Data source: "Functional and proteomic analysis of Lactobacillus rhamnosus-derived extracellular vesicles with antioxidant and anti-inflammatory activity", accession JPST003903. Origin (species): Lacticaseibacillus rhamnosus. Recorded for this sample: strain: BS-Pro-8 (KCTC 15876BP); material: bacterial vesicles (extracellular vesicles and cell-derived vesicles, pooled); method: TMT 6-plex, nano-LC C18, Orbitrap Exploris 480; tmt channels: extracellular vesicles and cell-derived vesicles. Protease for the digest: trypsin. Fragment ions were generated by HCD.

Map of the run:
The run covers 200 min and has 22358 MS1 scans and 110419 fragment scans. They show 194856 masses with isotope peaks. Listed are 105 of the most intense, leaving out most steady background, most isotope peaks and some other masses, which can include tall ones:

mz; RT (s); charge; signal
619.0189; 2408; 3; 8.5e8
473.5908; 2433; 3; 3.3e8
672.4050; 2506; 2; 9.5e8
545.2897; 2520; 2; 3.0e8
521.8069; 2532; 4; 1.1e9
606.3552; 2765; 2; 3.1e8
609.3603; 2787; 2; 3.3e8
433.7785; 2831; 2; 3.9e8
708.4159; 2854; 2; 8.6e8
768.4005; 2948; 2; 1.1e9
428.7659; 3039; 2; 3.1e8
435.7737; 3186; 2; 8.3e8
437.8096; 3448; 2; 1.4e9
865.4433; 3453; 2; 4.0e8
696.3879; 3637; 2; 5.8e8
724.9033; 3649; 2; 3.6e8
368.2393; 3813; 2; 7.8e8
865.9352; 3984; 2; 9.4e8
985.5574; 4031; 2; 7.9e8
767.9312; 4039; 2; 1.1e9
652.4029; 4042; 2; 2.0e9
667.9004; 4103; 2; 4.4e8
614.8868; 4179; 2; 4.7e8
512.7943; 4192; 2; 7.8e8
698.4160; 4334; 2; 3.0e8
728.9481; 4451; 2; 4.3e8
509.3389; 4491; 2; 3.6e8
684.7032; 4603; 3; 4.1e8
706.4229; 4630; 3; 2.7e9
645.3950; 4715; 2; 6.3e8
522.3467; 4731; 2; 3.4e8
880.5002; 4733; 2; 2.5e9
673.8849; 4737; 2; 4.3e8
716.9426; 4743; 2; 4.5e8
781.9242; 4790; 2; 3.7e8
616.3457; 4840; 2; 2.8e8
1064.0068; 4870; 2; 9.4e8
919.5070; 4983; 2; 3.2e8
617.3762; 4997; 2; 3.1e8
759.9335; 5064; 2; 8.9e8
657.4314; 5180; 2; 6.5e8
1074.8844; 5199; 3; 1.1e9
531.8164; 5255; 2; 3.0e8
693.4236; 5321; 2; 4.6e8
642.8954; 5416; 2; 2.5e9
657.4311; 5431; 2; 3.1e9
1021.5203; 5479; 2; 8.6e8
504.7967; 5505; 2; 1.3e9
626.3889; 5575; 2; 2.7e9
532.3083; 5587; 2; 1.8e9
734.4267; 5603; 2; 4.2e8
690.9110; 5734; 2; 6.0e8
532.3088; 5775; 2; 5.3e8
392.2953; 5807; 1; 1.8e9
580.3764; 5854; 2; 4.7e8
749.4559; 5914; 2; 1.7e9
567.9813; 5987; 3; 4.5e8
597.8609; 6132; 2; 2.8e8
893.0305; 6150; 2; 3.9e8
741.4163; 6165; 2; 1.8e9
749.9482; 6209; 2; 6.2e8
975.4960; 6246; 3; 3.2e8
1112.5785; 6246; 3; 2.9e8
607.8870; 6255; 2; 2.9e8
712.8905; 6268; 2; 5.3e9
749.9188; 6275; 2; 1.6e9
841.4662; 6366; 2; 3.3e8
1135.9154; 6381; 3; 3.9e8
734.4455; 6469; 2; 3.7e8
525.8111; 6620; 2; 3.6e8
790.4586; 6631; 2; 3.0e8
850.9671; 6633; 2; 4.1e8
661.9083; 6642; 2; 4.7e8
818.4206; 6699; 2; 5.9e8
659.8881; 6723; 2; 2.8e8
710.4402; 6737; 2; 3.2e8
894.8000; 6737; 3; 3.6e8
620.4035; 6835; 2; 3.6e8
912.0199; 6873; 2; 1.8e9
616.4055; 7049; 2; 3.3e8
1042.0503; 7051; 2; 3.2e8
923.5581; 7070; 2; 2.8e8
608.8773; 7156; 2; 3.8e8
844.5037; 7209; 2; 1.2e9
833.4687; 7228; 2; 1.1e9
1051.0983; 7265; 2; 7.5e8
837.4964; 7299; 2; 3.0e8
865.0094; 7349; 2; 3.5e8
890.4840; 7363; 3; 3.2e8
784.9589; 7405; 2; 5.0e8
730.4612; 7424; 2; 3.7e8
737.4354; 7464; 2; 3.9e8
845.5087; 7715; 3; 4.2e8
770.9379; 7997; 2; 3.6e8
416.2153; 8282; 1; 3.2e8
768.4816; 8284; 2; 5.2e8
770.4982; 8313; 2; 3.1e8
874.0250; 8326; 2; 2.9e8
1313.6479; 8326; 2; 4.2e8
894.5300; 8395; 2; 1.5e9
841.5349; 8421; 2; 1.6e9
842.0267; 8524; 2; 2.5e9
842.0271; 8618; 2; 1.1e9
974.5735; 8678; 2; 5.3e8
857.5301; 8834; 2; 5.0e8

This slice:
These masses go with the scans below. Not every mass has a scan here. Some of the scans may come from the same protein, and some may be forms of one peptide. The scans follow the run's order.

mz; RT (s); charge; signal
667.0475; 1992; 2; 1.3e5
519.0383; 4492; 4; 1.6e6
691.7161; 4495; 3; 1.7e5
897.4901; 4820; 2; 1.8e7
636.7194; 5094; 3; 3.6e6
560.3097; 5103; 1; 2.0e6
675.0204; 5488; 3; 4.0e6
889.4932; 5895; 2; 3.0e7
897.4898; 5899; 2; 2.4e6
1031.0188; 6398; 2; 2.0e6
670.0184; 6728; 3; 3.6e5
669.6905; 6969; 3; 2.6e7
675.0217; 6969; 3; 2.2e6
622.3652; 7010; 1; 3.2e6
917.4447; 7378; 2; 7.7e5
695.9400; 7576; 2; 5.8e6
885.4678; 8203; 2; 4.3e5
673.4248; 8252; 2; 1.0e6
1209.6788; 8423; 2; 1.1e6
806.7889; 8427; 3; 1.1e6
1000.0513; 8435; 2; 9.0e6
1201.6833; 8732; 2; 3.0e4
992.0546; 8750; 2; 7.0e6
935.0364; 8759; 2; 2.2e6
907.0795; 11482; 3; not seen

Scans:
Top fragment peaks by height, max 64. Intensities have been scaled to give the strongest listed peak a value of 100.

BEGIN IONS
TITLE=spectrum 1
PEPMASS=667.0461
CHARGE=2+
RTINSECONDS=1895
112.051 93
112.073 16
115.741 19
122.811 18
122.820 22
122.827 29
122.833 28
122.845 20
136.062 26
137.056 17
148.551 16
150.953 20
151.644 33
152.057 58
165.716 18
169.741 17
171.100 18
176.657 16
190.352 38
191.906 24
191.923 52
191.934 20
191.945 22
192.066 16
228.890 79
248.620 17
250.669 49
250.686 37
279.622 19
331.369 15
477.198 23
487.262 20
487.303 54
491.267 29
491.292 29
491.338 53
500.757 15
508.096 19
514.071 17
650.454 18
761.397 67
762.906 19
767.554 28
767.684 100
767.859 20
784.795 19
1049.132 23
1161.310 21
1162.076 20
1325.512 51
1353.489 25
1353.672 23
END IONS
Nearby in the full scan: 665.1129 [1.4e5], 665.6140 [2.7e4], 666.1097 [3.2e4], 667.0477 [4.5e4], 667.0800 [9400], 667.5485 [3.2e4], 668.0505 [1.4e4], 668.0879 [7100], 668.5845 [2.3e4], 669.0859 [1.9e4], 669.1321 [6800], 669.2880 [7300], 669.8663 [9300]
Interpretation: unknown

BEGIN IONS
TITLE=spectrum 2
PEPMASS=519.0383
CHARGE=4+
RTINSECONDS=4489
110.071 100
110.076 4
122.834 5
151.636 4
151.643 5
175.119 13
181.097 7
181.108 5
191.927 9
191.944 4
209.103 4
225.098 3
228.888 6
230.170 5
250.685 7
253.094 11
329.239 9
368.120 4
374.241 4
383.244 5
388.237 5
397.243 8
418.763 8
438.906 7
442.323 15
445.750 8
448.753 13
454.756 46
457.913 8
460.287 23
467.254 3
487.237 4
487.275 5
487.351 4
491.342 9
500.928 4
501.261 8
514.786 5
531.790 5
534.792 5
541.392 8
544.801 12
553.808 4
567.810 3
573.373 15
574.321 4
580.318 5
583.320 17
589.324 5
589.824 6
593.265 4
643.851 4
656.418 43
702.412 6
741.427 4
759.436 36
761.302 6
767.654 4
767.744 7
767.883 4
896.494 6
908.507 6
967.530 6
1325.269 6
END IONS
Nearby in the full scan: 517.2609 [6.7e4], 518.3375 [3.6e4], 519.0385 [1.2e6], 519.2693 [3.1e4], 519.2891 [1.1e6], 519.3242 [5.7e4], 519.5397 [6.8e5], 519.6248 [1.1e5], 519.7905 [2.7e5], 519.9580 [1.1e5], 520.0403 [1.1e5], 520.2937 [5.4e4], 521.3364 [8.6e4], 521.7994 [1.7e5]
Interpretation: [TMT6plex]-VLVDHDPTAHGEITAIR [confident]
Labelled peaks: 110.07 = imm(H); 175.12 = y1; 181.11 = internal-AH-28; 209.10 = internal-AH; 225.10 = internal-DH-28; 230.17 = whole tag; 253.09 = internal-DH; 329.24 = b1; 368.12 = internal-DHD; 388.24 = b5-18^2+; 397.24 = b5^2+; 438.91 = b10^3+; 442.32 = b2; 445.75 = b6-18^2+; 448.75 = y8^2+; 454.76 = b6^2+; 457.91 = b11^3+; 460.29 = y4; 500.93 = b12^3+; 514.79 = prec-17^4+; 534.79 = y10^2+; 541.39 = b3; 544.80 = b8-18^2+; 553.81 = b8^2+; 573.37 = y5; 574.32 = y11-18^2+; 580.32 = b9-18^2+; 583.32 = y11^2+; 589.32 = b9^2+; 589.82 = b9^2+ iso1; 593.27 = internal-PTAHGE; 656.42 = b4; 702.41 = y6; 741.43 = y7-18; 759.44 = y7; 896.49 = y8; 908.51 = b6; 967.53 = y9

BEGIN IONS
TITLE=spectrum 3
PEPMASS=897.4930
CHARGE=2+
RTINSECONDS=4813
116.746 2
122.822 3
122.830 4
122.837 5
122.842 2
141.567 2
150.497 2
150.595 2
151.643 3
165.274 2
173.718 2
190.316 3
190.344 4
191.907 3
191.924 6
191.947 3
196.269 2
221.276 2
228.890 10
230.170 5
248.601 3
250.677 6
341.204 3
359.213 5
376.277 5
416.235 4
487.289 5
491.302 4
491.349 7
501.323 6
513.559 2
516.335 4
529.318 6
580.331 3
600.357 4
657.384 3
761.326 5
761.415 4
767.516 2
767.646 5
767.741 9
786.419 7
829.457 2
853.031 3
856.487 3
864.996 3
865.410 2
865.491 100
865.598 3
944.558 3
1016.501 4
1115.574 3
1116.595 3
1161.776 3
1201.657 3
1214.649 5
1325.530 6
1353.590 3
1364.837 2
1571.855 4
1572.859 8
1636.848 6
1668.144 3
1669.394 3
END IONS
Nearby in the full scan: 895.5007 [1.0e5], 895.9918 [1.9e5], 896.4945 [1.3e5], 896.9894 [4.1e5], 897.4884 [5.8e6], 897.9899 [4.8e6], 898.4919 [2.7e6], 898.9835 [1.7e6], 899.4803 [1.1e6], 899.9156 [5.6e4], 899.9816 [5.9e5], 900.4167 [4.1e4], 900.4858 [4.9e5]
Interpretation: [TMT6plex]-EGIAGEETVVGM[Oxidation]K[TMT6plex] [confident]
Labelled peaks: 230.17 = whole tag; 359.21 = b1; 376.28 = y1; 416.24 = b2; 501.32 = a3; 516.34 = y3-64; 529.32 = b3; 580.33 = y3; 600.36 = b4; 657.38 = b5; 786.42 = b6; 865.49 = prec-64^2+; 944.56 = y7-64; 1115.57 = b9; 1201.66 = y10-64; 1214.65 = b10

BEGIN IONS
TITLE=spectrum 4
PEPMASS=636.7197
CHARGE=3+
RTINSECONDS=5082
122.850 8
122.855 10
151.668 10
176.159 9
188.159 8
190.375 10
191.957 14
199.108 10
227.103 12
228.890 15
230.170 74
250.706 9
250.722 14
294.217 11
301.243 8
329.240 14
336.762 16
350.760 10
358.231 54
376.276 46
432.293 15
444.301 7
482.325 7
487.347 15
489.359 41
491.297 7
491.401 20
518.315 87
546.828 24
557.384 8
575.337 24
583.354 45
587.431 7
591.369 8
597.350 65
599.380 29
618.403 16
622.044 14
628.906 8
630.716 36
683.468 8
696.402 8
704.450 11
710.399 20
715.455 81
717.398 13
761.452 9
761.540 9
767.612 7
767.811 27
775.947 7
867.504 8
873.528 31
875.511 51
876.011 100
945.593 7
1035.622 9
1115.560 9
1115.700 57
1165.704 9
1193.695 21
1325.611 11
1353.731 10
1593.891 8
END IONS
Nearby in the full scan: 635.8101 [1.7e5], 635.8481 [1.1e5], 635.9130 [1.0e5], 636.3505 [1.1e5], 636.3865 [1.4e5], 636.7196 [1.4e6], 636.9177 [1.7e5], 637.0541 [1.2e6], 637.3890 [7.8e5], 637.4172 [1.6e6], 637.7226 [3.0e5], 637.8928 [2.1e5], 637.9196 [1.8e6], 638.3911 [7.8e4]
Interpretation: [TMT6plex]-K[TMT6plex]IYGDGTPELK[TMT6plex] [confident]
Labelled peaks: 199.11 = internal-TP; 227.10 = internal-PE; 230.17 = whole tag; 294.22 = b1^2+; 350.76 = b2^2+; 358.23 = y4^2+; 376.28 = y1; 432.29 = b3^2+; 489.36 = y2; 518.32 = b5^2+; 546.83 = b6^2+; 587.43 = b1; 597.35 = b7^2+; 618.40 = y3; 630.72 = prec-18^3+; 710.40 = b9^2+; 715.46 = y4; 873.53 = y6; 1035.62 = b5; 1165.70 = a7; 1193.70 = b7

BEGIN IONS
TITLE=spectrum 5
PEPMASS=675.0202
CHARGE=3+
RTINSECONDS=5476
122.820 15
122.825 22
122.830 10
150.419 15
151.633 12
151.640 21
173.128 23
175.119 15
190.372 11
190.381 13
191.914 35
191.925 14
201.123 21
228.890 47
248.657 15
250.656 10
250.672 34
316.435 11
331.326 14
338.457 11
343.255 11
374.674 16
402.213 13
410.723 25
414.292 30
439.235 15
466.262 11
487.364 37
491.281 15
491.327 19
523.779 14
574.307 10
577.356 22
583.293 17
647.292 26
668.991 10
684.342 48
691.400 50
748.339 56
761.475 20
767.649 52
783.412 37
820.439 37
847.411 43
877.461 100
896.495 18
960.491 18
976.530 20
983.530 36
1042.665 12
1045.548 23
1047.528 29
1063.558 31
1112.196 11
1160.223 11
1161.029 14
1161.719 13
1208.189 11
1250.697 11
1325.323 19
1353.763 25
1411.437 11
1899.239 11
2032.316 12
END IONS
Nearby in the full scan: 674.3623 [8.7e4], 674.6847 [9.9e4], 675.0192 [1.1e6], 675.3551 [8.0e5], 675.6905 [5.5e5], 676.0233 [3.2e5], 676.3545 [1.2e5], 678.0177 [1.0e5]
Interpretation: [TMT6plex]-IAYNEGVSLVTTM[Oxidation]SHR [confident]
Labelled peaks: 175.12 = y1; 343.26 = b1; 374.67 = y6^2+; 414.29 = b2; 577.36 = b3; 583.29 = y5-64; 647.29 = y5; 684.34 = y6-64; 691.40 = b4; 748.34 = y6; 783.41 = y7-64; 820.44 = b5; 847.41 = y7; 877.46 = b6; 896.50 = y8-64; 960.49 = y8; 976.53 = b7; 983.53 = y9-64; 1045.55 = b8-18; 1047.53 = y9; 1063.56 = b8

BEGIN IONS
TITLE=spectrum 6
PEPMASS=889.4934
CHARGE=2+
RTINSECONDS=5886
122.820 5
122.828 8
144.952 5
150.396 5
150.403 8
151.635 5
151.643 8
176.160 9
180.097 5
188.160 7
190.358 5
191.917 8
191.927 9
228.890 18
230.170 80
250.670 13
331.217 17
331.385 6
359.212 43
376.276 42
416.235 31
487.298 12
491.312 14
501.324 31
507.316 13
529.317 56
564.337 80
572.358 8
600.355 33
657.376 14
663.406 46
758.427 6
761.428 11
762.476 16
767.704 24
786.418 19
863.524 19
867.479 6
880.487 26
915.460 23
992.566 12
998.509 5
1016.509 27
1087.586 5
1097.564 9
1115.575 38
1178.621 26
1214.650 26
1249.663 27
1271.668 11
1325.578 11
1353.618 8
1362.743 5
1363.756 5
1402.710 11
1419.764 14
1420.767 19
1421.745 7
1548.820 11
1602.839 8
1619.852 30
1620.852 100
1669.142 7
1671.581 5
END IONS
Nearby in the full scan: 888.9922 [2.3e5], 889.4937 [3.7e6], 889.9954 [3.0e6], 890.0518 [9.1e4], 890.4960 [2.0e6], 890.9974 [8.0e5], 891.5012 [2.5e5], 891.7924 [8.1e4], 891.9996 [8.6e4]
Compared with scan 3, the neutral mass is about 16.00 Da lighter. Shared peaks include scan 3's b2, b3, b4, b5, b6, b9, b10 and y1. Shifted by that mass: that scan's y3 to 564.34.
Interpretation: [TMT6plex]-EGIAGEETVVGMK[TMT6plex] [confident]
Labelled peaks: 230.17 = whole tag; 331.22 = a1; 359.21 = b1; 376.28 = y1; 416.24 = b2; 501.32 = a3; 507.32 = y2; 529.32 = b3; 564.34 = y3; 572.36 = a4; 600.36 = b4; 657.38 = b5; 663.41 = y4; 758.43 = a6; 762.48 = y5; 786.42 = b6; 863.52 = y6; 880.49 = prec-18^2+; 915.46 = b7; 992.57 = y7; 1016.51 = b8; 1087.59 = a9; 1097.56 = b9-18; 1115.58 = b9; 1178.62 = y9; 1214.65 = b10; 1249.66 = y10; 1271.67 = b11; 1362.74 = y11; 1363.76 = y11 iso1; 1402.71 = b12; 1419.76 = y12; 1420.77 = y12 iso1

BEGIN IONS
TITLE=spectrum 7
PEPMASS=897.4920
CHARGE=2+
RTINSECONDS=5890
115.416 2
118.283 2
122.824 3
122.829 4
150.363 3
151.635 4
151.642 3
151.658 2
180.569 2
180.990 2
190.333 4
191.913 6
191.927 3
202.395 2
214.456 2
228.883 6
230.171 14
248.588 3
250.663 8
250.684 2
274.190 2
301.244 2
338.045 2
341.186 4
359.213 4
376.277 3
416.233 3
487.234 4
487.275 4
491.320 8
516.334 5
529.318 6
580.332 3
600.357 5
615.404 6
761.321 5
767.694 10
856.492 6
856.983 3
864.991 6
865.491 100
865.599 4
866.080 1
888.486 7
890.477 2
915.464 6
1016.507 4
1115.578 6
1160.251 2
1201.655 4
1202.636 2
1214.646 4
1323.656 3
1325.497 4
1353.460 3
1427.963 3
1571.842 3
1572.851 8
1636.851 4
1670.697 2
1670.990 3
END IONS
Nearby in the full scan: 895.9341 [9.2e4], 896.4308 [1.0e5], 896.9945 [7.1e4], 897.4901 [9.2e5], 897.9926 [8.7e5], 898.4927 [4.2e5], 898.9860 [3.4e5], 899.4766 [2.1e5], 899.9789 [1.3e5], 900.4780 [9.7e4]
The same precursor as scan 3, but 18 min later. Recurring here: scan 3's b1, b2, b3, b4, b9, b10, y1 and y3.
Interpretation: [TMT6plex]-EGIAGEETVVGM[Oxidation]K[TMT6plex] [probable]
Labelled peaks: 230.17 = whole tag; 359.21 = b1; 376.28 = y1; 416.23 = b2; 516.33 = y3-64; 529.32 = b3; 580.33 = y3; 600.36 = b4; 615.40 = y4-64; 865.49 = prec-64^2+; 888.49 = prec-18^2+; 915.46 = b7; 1016.51 = b8; 1115.58 = b9; 1201.66 = y10-64; 1214.65 = b10

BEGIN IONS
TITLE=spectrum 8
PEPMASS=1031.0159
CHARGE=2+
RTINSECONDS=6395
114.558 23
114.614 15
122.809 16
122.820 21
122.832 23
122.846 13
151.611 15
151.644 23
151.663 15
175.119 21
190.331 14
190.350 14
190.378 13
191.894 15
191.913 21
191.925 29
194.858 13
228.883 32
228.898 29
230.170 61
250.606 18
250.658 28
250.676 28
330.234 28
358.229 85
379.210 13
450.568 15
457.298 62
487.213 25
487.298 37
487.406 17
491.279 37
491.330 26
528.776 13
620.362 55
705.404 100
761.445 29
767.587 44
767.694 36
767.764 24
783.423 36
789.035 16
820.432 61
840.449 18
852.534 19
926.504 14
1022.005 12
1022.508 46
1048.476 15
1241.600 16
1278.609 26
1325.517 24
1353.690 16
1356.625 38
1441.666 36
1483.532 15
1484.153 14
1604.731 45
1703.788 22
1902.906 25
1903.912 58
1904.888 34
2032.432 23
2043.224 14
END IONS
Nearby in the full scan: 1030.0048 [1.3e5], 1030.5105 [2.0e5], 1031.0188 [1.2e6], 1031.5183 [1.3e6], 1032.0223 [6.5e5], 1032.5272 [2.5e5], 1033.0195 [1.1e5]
Interpretation: [TMT6plex]-QVYYGNTADDAAAIGFR [confident]
Labelled peaks: 175.12 = y1; 230.17 = whole tag; 330.23 = a1; 358.23 = b1; 379.21 = y3; 457.30 = b2; 620.36 = b3; 705.40 = y7; 783.42 = b4; 820.43 = y8; 840.45 = b5; 1022.01 = prec-18^2+; 1022.51 = prec-17^2+; 1241.60 = b9; 1278.61 = y13; 1356.63 = b10; 1441.67 = y14; 1604.73 = y15; 1703.79 = y16

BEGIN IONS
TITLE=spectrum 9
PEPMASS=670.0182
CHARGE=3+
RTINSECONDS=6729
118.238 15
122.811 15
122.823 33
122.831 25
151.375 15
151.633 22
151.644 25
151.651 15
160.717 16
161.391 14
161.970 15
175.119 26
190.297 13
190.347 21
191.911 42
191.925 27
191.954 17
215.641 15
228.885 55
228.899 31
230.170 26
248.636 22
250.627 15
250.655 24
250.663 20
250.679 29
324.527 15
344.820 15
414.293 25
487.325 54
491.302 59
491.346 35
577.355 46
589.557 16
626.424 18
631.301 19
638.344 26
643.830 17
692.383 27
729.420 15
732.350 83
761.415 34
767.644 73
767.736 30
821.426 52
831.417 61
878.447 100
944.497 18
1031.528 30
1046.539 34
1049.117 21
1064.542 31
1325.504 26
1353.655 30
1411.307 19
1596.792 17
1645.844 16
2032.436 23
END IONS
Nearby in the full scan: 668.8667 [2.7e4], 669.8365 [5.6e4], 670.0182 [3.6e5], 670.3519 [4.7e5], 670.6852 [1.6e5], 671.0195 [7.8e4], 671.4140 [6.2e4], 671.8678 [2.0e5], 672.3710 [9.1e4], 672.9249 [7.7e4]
Against scan 5, the neutral mass is about 15.01 Da lighter. Shared peaks include that scan's b2, b3 and y1.
Interpretation: [TMT6plex]-IAYN[Deamidated]EGVSLVTTMSHR [confident]
Labelled peaks: 175.12 = y1; 230.17 = whole tag; 414.29 = b2; 577.36 = b3; 631.30 = y5; 692.38 = b4; 732.35 = y6; 821.43 = b5; 831.42 = y7; 878.45 = b6; 944.50 = y8; 1031.53 = y9; 1046.54 = b8-18; 1064.54 = b8

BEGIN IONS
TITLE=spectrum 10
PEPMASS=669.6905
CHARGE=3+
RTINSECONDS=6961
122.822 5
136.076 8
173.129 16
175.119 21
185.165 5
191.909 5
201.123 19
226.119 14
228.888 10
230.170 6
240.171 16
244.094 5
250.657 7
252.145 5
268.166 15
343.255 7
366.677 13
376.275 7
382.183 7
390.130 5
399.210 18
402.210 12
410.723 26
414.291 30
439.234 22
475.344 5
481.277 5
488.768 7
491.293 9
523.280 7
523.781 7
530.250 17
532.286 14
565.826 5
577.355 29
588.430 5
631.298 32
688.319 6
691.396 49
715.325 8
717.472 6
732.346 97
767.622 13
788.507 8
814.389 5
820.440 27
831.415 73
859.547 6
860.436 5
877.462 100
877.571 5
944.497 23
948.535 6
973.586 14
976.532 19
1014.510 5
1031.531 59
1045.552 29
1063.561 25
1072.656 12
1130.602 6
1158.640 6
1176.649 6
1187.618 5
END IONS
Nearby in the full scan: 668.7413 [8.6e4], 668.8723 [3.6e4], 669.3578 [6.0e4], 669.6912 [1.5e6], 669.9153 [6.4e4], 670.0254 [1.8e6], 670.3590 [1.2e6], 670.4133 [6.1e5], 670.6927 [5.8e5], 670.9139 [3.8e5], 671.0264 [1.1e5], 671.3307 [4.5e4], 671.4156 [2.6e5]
Relative to scan 9, the neutral mass is about 0.98 Da lighter. Shared peaks include that scan's b2, b3, y1, y5, y6, y7, y8 and y9. Shifted by that mass: scan 9's b4 to 691.40, b5 to 820.44, b6 to 877.46, b8 to 1063.56.
Interpretation: [TMT6plex]-IAYNEGVSLVTTMSHR [confident]
Labelled peaks: 136.08 = imm(Y); 173.13 = internal-SL-28; 175.12 = y1; 201.12 = internal-SL; 230.17 = whole tag; 244.09 = internal-NE; 343.26 = b1; 366.68 = y6^2+; 382.18 = y3-17; 399.21 = y3; 414.29 = b2; 530.25 = y4; 577.36 = b3; 631.30 = y5; 691.40 = b4; 715.33 = y6-17; 732.35 = y6; 814.39 = y7-17; 820.44 = b5; 831.42 = y7; 860.44 = b6-17; 877.46 = b6; 944.50 = y8; 948.54 = a7; 976.53 = b7; 1014.51 = y9-17; 1031.53 = y9; 1045.55 = b8-18; 1063.56 = b8; 1130.60 = y10; 1158.64 = b9-18; 1176.65 = b9; 1187.62 = y11

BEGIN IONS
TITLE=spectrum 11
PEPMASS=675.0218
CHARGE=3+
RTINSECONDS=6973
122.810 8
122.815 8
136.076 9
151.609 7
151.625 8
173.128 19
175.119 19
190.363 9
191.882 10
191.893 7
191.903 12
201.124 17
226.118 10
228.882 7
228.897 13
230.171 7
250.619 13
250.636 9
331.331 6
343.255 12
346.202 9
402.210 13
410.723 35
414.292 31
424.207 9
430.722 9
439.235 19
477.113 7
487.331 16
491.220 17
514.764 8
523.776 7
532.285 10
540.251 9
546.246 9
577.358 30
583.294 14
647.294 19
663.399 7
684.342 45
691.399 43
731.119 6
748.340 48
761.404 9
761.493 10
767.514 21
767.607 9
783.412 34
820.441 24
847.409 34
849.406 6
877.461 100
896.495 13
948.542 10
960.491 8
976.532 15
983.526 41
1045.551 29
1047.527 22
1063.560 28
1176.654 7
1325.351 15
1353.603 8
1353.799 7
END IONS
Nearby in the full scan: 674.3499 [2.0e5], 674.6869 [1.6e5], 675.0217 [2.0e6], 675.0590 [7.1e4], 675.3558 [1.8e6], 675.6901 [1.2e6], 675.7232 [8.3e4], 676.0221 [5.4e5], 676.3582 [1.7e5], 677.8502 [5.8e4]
Same precursor as scan 5, but 25 min later. The peaks in common include scan 5's b7, b8, y1, y5, y6, y7, y8 and y9.
Interpretation: [TMT6plex]-IAYNEGVSLVTTM[Oxidation]SHR [confident]
Labelled peaks: 136.08 = imm(Y); 173.13 = internal-SL-28; 175.12 = y1; 201.12 = internal-SL; 230.17 = whole tag; 343.26 = b1; 414.29 = b2; 424.21 = y7^2+; 546.25 = y4; 577.36 = b3; 583.29 = y5-64; 647.29 = y5; 663.40 = a4; 684.34 = y6-64; 691.40 = b4; 748.34 = y6; 783.41 = y7-64; 820.44 = b5; 847.41 = y7; 877.46 = b6; 896.50 = y8-64; 948.54 = a7; 960.49 = y8; 976.53 = b7; 983.53 = y9-64; 1045.55 = b8-18; 1047.53 = y9; 1063.56 = b8; 1176.65 = b9

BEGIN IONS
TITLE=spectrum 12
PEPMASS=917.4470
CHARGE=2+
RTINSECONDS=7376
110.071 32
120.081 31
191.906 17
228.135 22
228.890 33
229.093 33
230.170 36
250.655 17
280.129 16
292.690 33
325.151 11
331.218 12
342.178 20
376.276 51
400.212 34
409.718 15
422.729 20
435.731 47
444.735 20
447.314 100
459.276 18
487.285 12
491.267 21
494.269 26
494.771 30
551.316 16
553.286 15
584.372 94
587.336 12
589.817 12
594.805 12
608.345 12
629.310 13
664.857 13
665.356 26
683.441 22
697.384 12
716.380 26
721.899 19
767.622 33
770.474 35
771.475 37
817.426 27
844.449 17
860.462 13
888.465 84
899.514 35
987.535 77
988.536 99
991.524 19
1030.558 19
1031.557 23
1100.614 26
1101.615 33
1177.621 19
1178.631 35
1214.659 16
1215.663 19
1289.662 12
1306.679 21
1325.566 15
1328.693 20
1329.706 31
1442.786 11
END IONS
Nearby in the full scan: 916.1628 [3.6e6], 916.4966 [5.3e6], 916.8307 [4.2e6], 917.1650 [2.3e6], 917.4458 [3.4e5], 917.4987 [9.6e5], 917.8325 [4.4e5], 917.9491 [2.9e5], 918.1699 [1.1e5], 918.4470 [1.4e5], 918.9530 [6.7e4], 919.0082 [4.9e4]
Interpretation: [TMT6plex]-THTQFFNTSNFFN [likely]
Labelled peaks: 110.07 = imm(H); 120.08 = imm(F); 230.17 = whole tag; 280.13 = y2; 331.22 = b1; 551.32 = b3-18; 553.29 = b7^2+; 594.81 = b8-18^2+; 697.38 = b4; 844.45 = b5; 991.52 = b6

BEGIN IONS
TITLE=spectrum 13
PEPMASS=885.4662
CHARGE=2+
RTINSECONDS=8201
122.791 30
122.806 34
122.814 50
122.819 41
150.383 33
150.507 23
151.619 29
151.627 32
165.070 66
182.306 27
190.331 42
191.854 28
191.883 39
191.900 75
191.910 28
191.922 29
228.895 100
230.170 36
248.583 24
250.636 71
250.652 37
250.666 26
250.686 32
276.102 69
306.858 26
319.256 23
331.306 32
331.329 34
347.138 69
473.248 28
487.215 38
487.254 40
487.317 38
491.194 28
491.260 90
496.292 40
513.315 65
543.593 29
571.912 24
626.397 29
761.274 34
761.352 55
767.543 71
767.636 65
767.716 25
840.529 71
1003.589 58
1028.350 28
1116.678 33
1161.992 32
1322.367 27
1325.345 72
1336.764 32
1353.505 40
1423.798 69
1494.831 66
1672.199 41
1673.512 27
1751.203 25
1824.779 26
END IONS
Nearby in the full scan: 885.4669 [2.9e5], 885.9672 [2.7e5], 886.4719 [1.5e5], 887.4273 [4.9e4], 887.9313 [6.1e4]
Interpretation: M[Oxidation]QASGYLYTILPQLR [confident]
Labelled peaks: 276.10 = b2; 347.14 = b3; 491.19 = b5; 496.29 = y4-17; 513.32 = y4; 626.40 = y5; 840.53 = y7; 1003.59 = y8; 1116.68 = y9; 1336.76 = y11; 1423.80 = y12; 1494.83 = y13

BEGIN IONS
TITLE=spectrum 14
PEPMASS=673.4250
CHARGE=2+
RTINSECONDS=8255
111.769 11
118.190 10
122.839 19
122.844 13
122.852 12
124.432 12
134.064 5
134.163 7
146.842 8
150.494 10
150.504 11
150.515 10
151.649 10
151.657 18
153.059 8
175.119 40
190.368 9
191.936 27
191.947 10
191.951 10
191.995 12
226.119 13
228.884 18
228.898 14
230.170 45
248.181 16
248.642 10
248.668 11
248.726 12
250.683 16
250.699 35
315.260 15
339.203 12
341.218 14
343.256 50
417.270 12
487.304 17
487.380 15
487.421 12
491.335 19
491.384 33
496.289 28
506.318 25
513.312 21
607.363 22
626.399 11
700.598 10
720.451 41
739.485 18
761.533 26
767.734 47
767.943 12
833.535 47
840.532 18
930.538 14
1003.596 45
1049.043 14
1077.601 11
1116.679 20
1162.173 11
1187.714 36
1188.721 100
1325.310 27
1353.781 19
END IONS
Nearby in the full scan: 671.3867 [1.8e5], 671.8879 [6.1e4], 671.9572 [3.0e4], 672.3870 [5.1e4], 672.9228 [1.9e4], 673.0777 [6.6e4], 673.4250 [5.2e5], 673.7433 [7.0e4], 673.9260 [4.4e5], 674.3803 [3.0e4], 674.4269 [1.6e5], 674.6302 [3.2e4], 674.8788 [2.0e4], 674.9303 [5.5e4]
Compared with scan 13, the neutral mass is about 424.08 Da lighter. The peaks in common include that scan's y4, y5, y7 and y8.
Interpretation: [TMT6plex]-LYTILPQLR [confident]
Labelled peaks: 175.12 = y1; 230.17 = whole tag; 315.26 = a1; 339.20 = internal-LPQ; 343.26 = b1; 496.29 = y4-17; 506.32 = b2; 513.31 = y4; 607.36 = b3; 626.40 = y5; 720.45 = b4; 739.49 = y6; 833.54 = b5; 840.53 = y7; 1003.60 = y8

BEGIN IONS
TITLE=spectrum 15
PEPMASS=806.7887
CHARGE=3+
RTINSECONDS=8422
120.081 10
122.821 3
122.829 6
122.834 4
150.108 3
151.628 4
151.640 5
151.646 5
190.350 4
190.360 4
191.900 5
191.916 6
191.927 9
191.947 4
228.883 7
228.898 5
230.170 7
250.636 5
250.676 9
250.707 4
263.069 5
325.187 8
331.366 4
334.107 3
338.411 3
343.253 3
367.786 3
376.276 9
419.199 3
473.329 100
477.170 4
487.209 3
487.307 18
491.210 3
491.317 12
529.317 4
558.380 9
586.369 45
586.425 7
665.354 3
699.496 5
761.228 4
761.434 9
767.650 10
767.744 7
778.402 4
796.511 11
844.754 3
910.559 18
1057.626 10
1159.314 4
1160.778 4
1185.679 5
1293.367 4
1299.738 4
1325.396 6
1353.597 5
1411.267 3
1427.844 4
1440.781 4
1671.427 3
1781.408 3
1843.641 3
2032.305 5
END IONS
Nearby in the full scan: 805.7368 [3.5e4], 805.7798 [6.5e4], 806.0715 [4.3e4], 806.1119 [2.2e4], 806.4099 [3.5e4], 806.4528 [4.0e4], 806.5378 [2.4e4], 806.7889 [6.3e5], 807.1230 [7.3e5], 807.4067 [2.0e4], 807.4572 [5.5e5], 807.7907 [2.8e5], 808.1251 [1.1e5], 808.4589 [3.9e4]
Interpretation: [TMT6plex]-IGSVPLNFQNSADM[Oxidation]IIPK[TMT6plex] [confident]
Labelled peaks: 120.08 = imm(F); 230.17 = whole tag; 263.07 = internal-DM[Oxidation]; 325.19 = internal-PLN; 334.11 = internal-ADM[Oxidation]; 343.25 = b1; 376.28 = y1; 473.33 = y2; 487.31 = b3; 558.38 = a4; 586.37 = b4; 699.50 = y4; 796.51 = b6; 910.56 = b7; 1057.63 = b8; 1185.68 = b9; 1299.74 = b10; 1440.78 = b12-17

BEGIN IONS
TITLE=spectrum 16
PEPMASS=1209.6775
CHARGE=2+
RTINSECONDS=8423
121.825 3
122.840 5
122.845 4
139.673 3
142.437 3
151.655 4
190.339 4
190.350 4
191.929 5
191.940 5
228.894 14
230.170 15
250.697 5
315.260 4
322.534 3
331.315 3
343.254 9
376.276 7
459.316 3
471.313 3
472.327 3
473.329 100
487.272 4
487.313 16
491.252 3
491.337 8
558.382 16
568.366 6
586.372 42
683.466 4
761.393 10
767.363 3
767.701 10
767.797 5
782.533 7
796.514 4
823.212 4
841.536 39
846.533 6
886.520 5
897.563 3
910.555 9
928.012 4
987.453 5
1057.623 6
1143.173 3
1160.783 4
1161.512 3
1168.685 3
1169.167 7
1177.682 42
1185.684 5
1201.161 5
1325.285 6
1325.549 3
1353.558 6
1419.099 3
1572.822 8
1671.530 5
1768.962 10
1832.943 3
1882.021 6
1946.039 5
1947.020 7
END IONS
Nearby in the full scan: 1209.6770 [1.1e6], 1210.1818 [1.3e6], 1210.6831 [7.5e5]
Same neutral mass as scan 15, in a different charge state and at about the same time. Recurring here: that scan's b3, b4, b6, b7, b8, b9, y1 and y2.
Interpretation: [TMT6plex]-IGSVPLNFQNSADM[Oxidation]IIPK[TMT6plex] [confident]
Labelled peaks: 230.17 = whole tag; 315.26 = a1; 343.25 = b1; 376.28 = y1; 459.32 = a3; 473.33 = y2; 487.31 = b3; 558.38 = a4; 568.37 = b4-18; 586.37 = b4; 782.53 = y5-64; 796.51 = b6; 846.53 = y5; 897.56 = y6-64; 910.56 = b7; 1057.62 = b8; 1177.68 = prec-64^2+; 1185.68 = b9; 1201.16 = prec-17^2+; 1572.82 = b13; 1832.94 = b15; 1882.02 = b16-64; 1946.04 = b16

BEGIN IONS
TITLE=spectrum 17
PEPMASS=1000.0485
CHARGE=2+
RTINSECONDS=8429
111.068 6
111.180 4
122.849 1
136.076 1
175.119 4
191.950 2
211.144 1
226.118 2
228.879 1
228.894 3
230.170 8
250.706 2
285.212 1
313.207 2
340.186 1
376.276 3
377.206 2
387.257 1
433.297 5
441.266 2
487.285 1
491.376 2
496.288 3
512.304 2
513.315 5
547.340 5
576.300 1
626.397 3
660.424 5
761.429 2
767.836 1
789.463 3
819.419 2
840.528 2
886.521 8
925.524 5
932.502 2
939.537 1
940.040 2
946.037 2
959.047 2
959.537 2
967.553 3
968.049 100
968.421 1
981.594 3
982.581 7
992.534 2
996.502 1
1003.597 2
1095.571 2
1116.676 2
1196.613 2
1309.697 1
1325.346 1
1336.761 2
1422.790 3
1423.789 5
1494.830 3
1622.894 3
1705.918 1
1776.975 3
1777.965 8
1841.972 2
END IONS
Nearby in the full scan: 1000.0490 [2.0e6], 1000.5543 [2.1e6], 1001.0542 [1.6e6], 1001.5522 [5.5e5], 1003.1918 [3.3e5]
Relative to scan 13, this peptide measures about 229.16 Da heavier. Shared peaks include scan 13's y4, y5, y7, y8, y9, y11, y12 and y13. Moved by the same mass: that scan's b3 to 576.30.
Interpretation: [TMT6plex]-M[Oxidation]QASGYLYTILPQLR [probable]
Labelled peaks: 136.08 = imm(Y); 175.12 = y1; 230.17 = whole tag; 377.21 = b1; 441.27 = b2-64; 496.29 = y4-17; 512.30 = b3-64; 513.32 = y4; 576.30 = b3; 626.40 = y5; 819.42 = b6-64; 840.53 = y7; 932.50 = b7-64; 968.05 = prec-64^2+; 996.50 = b7; 1003.60 = y8; 1095.57 = b8-64; 1116.68 = y9; 1196.61 = b9-64; 1309.70 = b10-64; 1336.76 = y11; 1422.79 = b11-64; 1423.79 = y12; 1494.83 = y13; 1622.89 = y14

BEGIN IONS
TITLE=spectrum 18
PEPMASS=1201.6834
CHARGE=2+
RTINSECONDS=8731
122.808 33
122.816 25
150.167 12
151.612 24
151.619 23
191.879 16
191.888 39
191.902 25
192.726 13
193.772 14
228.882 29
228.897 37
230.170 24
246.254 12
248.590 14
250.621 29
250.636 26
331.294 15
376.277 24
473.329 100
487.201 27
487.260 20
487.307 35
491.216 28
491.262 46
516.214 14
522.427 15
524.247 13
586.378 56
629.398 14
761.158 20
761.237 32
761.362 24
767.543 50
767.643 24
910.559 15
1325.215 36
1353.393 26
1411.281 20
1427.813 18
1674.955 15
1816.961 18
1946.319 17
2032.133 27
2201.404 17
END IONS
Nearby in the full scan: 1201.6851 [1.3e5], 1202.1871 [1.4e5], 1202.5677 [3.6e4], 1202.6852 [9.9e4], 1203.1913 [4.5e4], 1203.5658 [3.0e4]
Compared with scan 16, this peptide measures about 15.99 Da lighter. The peaks in common include scan 16's b3, b4, b7, y1 and y2. Shifted by that mass: that scan's b15 to 1816.96.
Interpretation: [TMT6plex]-IGSVPLNFQNSADMIIPK[TMT6plex] [probable]
Labelled peaks: 230.17 = whole tag; 376.28 = y1; 473.33 = y2; 487.31 = b3; 586.38 = b4; 910.56 = b7; 1816.96 = b15

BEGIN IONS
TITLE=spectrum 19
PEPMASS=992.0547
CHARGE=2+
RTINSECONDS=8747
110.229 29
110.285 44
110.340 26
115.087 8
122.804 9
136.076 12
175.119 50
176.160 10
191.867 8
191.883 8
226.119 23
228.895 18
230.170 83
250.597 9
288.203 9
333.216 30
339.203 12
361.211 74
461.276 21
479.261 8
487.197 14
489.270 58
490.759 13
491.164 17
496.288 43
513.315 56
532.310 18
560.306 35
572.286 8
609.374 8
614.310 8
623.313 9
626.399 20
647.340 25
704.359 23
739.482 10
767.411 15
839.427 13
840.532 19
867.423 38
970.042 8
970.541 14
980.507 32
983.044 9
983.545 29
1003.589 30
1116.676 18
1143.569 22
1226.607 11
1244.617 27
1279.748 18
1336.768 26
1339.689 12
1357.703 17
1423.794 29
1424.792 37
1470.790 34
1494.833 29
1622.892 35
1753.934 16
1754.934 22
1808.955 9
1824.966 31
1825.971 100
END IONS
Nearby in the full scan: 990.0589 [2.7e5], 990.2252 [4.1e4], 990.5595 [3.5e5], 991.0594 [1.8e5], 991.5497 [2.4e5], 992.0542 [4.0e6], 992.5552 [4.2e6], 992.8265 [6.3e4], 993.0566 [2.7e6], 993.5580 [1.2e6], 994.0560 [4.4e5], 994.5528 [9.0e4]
Against scan 17, the neutral mass is about 15.99 Da lighter. The peaks in common include that scan's y5, y7, y8, y9, y11, y12, y13 and y14. Moved by the same mass: scan 17's b1 to 361.21, b3 to 560.31, b7 to 980.51.
Interpretation: [TMT6plex]-MQASGYLYTILPQLR [confident]
Labelled peaks: 136.08 = imm(Y); 175.12 = y1; 226.12 = internal-PQ; 230.17 = whole tag; 288.20 = y2; 333.22 = a1; 339.20 = internal-LPQ; 361.21 = b1; 461.28 = a2; 489.27 = b2; 496.29 = y4-17; 513.32 = y4; 532.31 = a3; 560.31 = b3; 609.37 = y5-17; 626.40 = y5; 647.34 = b4; 704.36 = b5; 739.48 = y6; 839.43 = a6; 840.53 = y7; 867.42 = b6; 980.51 = b7; 983.04 = prec-18^2+; 983.55 = prec-17^2+; 1003.59 = y8; 1116.68 = y9; 1143.57 = b8; 1226.61 = b9-18; 1244.62 = b9; 1279.75 = y10; 1336.77 = y11; 1339.69 = b10-18; 1357.70 = b10; 1423.79 = y12; 1424.79 = y12 iso1; 1470.79 = b11; 1494.83 = y13; 1622.89 = y14

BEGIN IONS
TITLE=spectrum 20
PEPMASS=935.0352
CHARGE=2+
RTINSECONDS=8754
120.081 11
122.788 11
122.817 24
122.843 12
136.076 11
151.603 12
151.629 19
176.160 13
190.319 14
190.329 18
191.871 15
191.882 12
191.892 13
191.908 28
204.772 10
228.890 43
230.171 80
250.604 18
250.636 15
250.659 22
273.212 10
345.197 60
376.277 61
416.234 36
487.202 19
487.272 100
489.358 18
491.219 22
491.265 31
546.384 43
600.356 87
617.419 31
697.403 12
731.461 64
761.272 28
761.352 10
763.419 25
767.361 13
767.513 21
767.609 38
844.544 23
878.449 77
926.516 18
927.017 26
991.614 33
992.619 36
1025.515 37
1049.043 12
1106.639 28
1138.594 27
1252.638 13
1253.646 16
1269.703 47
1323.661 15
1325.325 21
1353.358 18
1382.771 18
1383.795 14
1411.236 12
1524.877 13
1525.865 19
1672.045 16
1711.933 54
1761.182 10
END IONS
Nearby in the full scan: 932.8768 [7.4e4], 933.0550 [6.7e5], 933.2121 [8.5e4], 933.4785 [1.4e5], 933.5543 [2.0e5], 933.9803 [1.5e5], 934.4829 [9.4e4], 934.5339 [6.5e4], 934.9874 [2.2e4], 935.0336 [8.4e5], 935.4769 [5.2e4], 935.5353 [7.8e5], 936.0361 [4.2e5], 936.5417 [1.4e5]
Interpretation: [TMT6plex]-DAAIYDFINAGLK[TMT6plex] [confident]
Labelled peaks: 120.08 = imm(F); 136.08 = imm(Y); 230.17 = whole tag; 345.20 = b1; 376.28 = y1; 416.23 = b2; 487.27 = b3; 489.36 = y2; 546.38 = y3; 600.36 = b4; 617.42 = y4; 731.46 = y5; 763.42 = b5; 844.54 = y6; 878.45 = b6; 926.52 = prec-17^2+; 927.02 = prec-17^2+ iso1; 991.61 = y7; 992.62 = y7 iso1; 1025.52 = b7; 1106.64 = y8; 1138.59 = b8; 1252.64 = b9; 1253.65 = b9 iso1; 1269.70 = y9; 1524.88 = y12

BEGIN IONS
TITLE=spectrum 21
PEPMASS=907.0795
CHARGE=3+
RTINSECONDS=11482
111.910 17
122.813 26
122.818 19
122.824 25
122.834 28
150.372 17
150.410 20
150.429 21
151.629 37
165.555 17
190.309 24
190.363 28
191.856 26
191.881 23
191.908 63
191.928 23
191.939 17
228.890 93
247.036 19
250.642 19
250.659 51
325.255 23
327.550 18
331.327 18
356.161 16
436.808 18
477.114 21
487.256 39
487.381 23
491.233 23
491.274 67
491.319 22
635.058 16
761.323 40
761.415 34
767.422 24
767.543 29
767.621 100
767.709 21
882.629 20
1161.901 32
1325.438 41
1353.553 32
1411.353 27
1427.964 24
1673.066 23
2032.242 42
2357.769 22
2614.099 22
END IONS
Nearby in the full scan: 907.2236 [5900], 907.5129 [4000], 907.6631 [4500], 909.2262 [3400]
Interpretation: no confident match

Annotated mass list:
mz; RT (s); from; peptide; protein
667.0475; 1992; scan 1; unlabelled; -
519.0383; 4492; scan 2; [TMT6plex]-VLVDHDPTAHGEITAIR; tRNA-specific adenosine deaminase (A0AAC9LZG7)
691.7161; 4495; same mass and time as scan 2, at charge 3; [TMT6plex]-VLVDHDPTAHGEITAIR; tRNA-specific adenosine deaminase (A0AAC9LZG7)
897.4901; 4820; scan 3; [TMT6plex]-EGIAGEETVVGM[Oxidation]K[TMT6plex]; PTS fructose transporter subunit IID (A0A5P5Z9H9)
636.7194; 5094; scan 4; [TMT6plex]-K[TMT6plex]IYGDGTPELK[TMT6plex]; PTS fructose transporter subunit IID (A0A5P5Z9H9)
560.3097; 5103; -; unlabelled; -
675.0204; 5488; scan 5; [TMT6plex]-IAYNEGVSLVTTM[Oxidation]SHR; PTS fructose transporter subunit IID (A0A5P5Z9H9)
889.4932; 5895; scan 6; [TMT6plex]-EGIAGEETVVGMK[TMT6plex]; PTS fructose transporter subunit IID (A0A5P5Z9H9)
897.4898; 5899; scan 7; [TMT6plex]-EGIAGEETVVGM[Oxidation]K[TMT6plex]; PTS fructose transporter subunit IID (A0A5P5Z9H9)
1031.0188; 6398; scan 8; [TMT6plex]-QVYYGNTADDAAAIGFR; tRNA-specific adenosine deaminase (A0AAC9LZG7)
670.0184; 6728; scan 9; [TMT6plex]-IAYN[Deamidated]EGVSLVTTMSHR; PTS fructose transporter subunit IID (A0A5P5Z9H9)
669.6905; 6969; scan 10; [TMT6plex]-IAYNEGVSLVTTMSHR; PTS fructose transporter subunit IID (A0A5P5Z9H9)
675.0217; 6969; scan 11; [TMT6plex]-IAYNEGVSLVTTM[Oxidation]SHR; PTS fructose transporter subunit IID (A0A5P5Z9H9)
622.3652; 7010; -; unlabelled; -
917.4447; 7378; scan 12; [TMT6plex]-THTQFFNTSNFFN (uncertain); PTS fructose transporter subunit IID (A0A5P5Z9H9), if the peptide is right
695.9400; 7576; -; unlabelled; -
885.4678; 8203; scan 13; M[Oxidation]QASGYLYTILPQLR; PTS fructose transporter subunit IID (A0A5P5Z9H9)
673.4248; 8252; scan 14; [TMT6plex]-LYTILPQLR; PTS fructose transporter subunit IID (A0A5P5Z9H9)
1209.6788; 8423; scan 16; [TMT6plex]-IGSVPLNFQNSADM[Oxidation]IIPK[TMT6plex]; PTS fructose transporter subunit IID (A0A5P5Z9H9)
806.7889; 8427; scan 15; [TMT6plex]-IGSVPLNFQNSADM[Oxidation]IIPK[TMT6plex]; PTS fructose transporter subunit IID (A0A5P5Z9H9)
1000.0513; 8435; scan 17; [TMT6plex]-M[Oxidation]QASGYLYTILPQLR; PTS fructose transporter subunit IID (A0A5P5Z9H9)
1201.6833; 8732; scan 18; [TMT6plex]-IGSVPLNFQNSADMIIPK[TMT6plex]; PTS fructose transporter subunit IID (A0A5P5Z9H9)
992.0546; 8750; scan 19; [TMT6plex]-MQASGYLYTILPQLR; PTS fructose transporter subunit IID (A0A5P5Z9H9)
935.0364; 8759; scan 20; [TMT6plex]-DAAIYDFINAGLK[TMT6plex]; tRNA-specific adenosine deaminase (A0AAC9LZG7)
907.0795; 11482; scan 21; unlabelled; -

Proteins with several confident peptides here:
- Scans 2, 8 and 20: 3 peptides of tRNA-specific adenosine deaminase (BWR10_05355, A0AAC9LZG7). These scans cover residues 44-60 and 97-126 of its 155 residues.
- Scans 3, 4, 5, 6, 7, 9, 10, 11, 13, 14, 15, 16, 17, 18 and 19: 6 peptides of PTS fructose transporter subunit IID (BWR10_01635, A0A5P5Z9H9). These scans cover residues 36-61, 92-104, 163-178 and 212-229 of its 273 residues. Scan 12 may belong here too.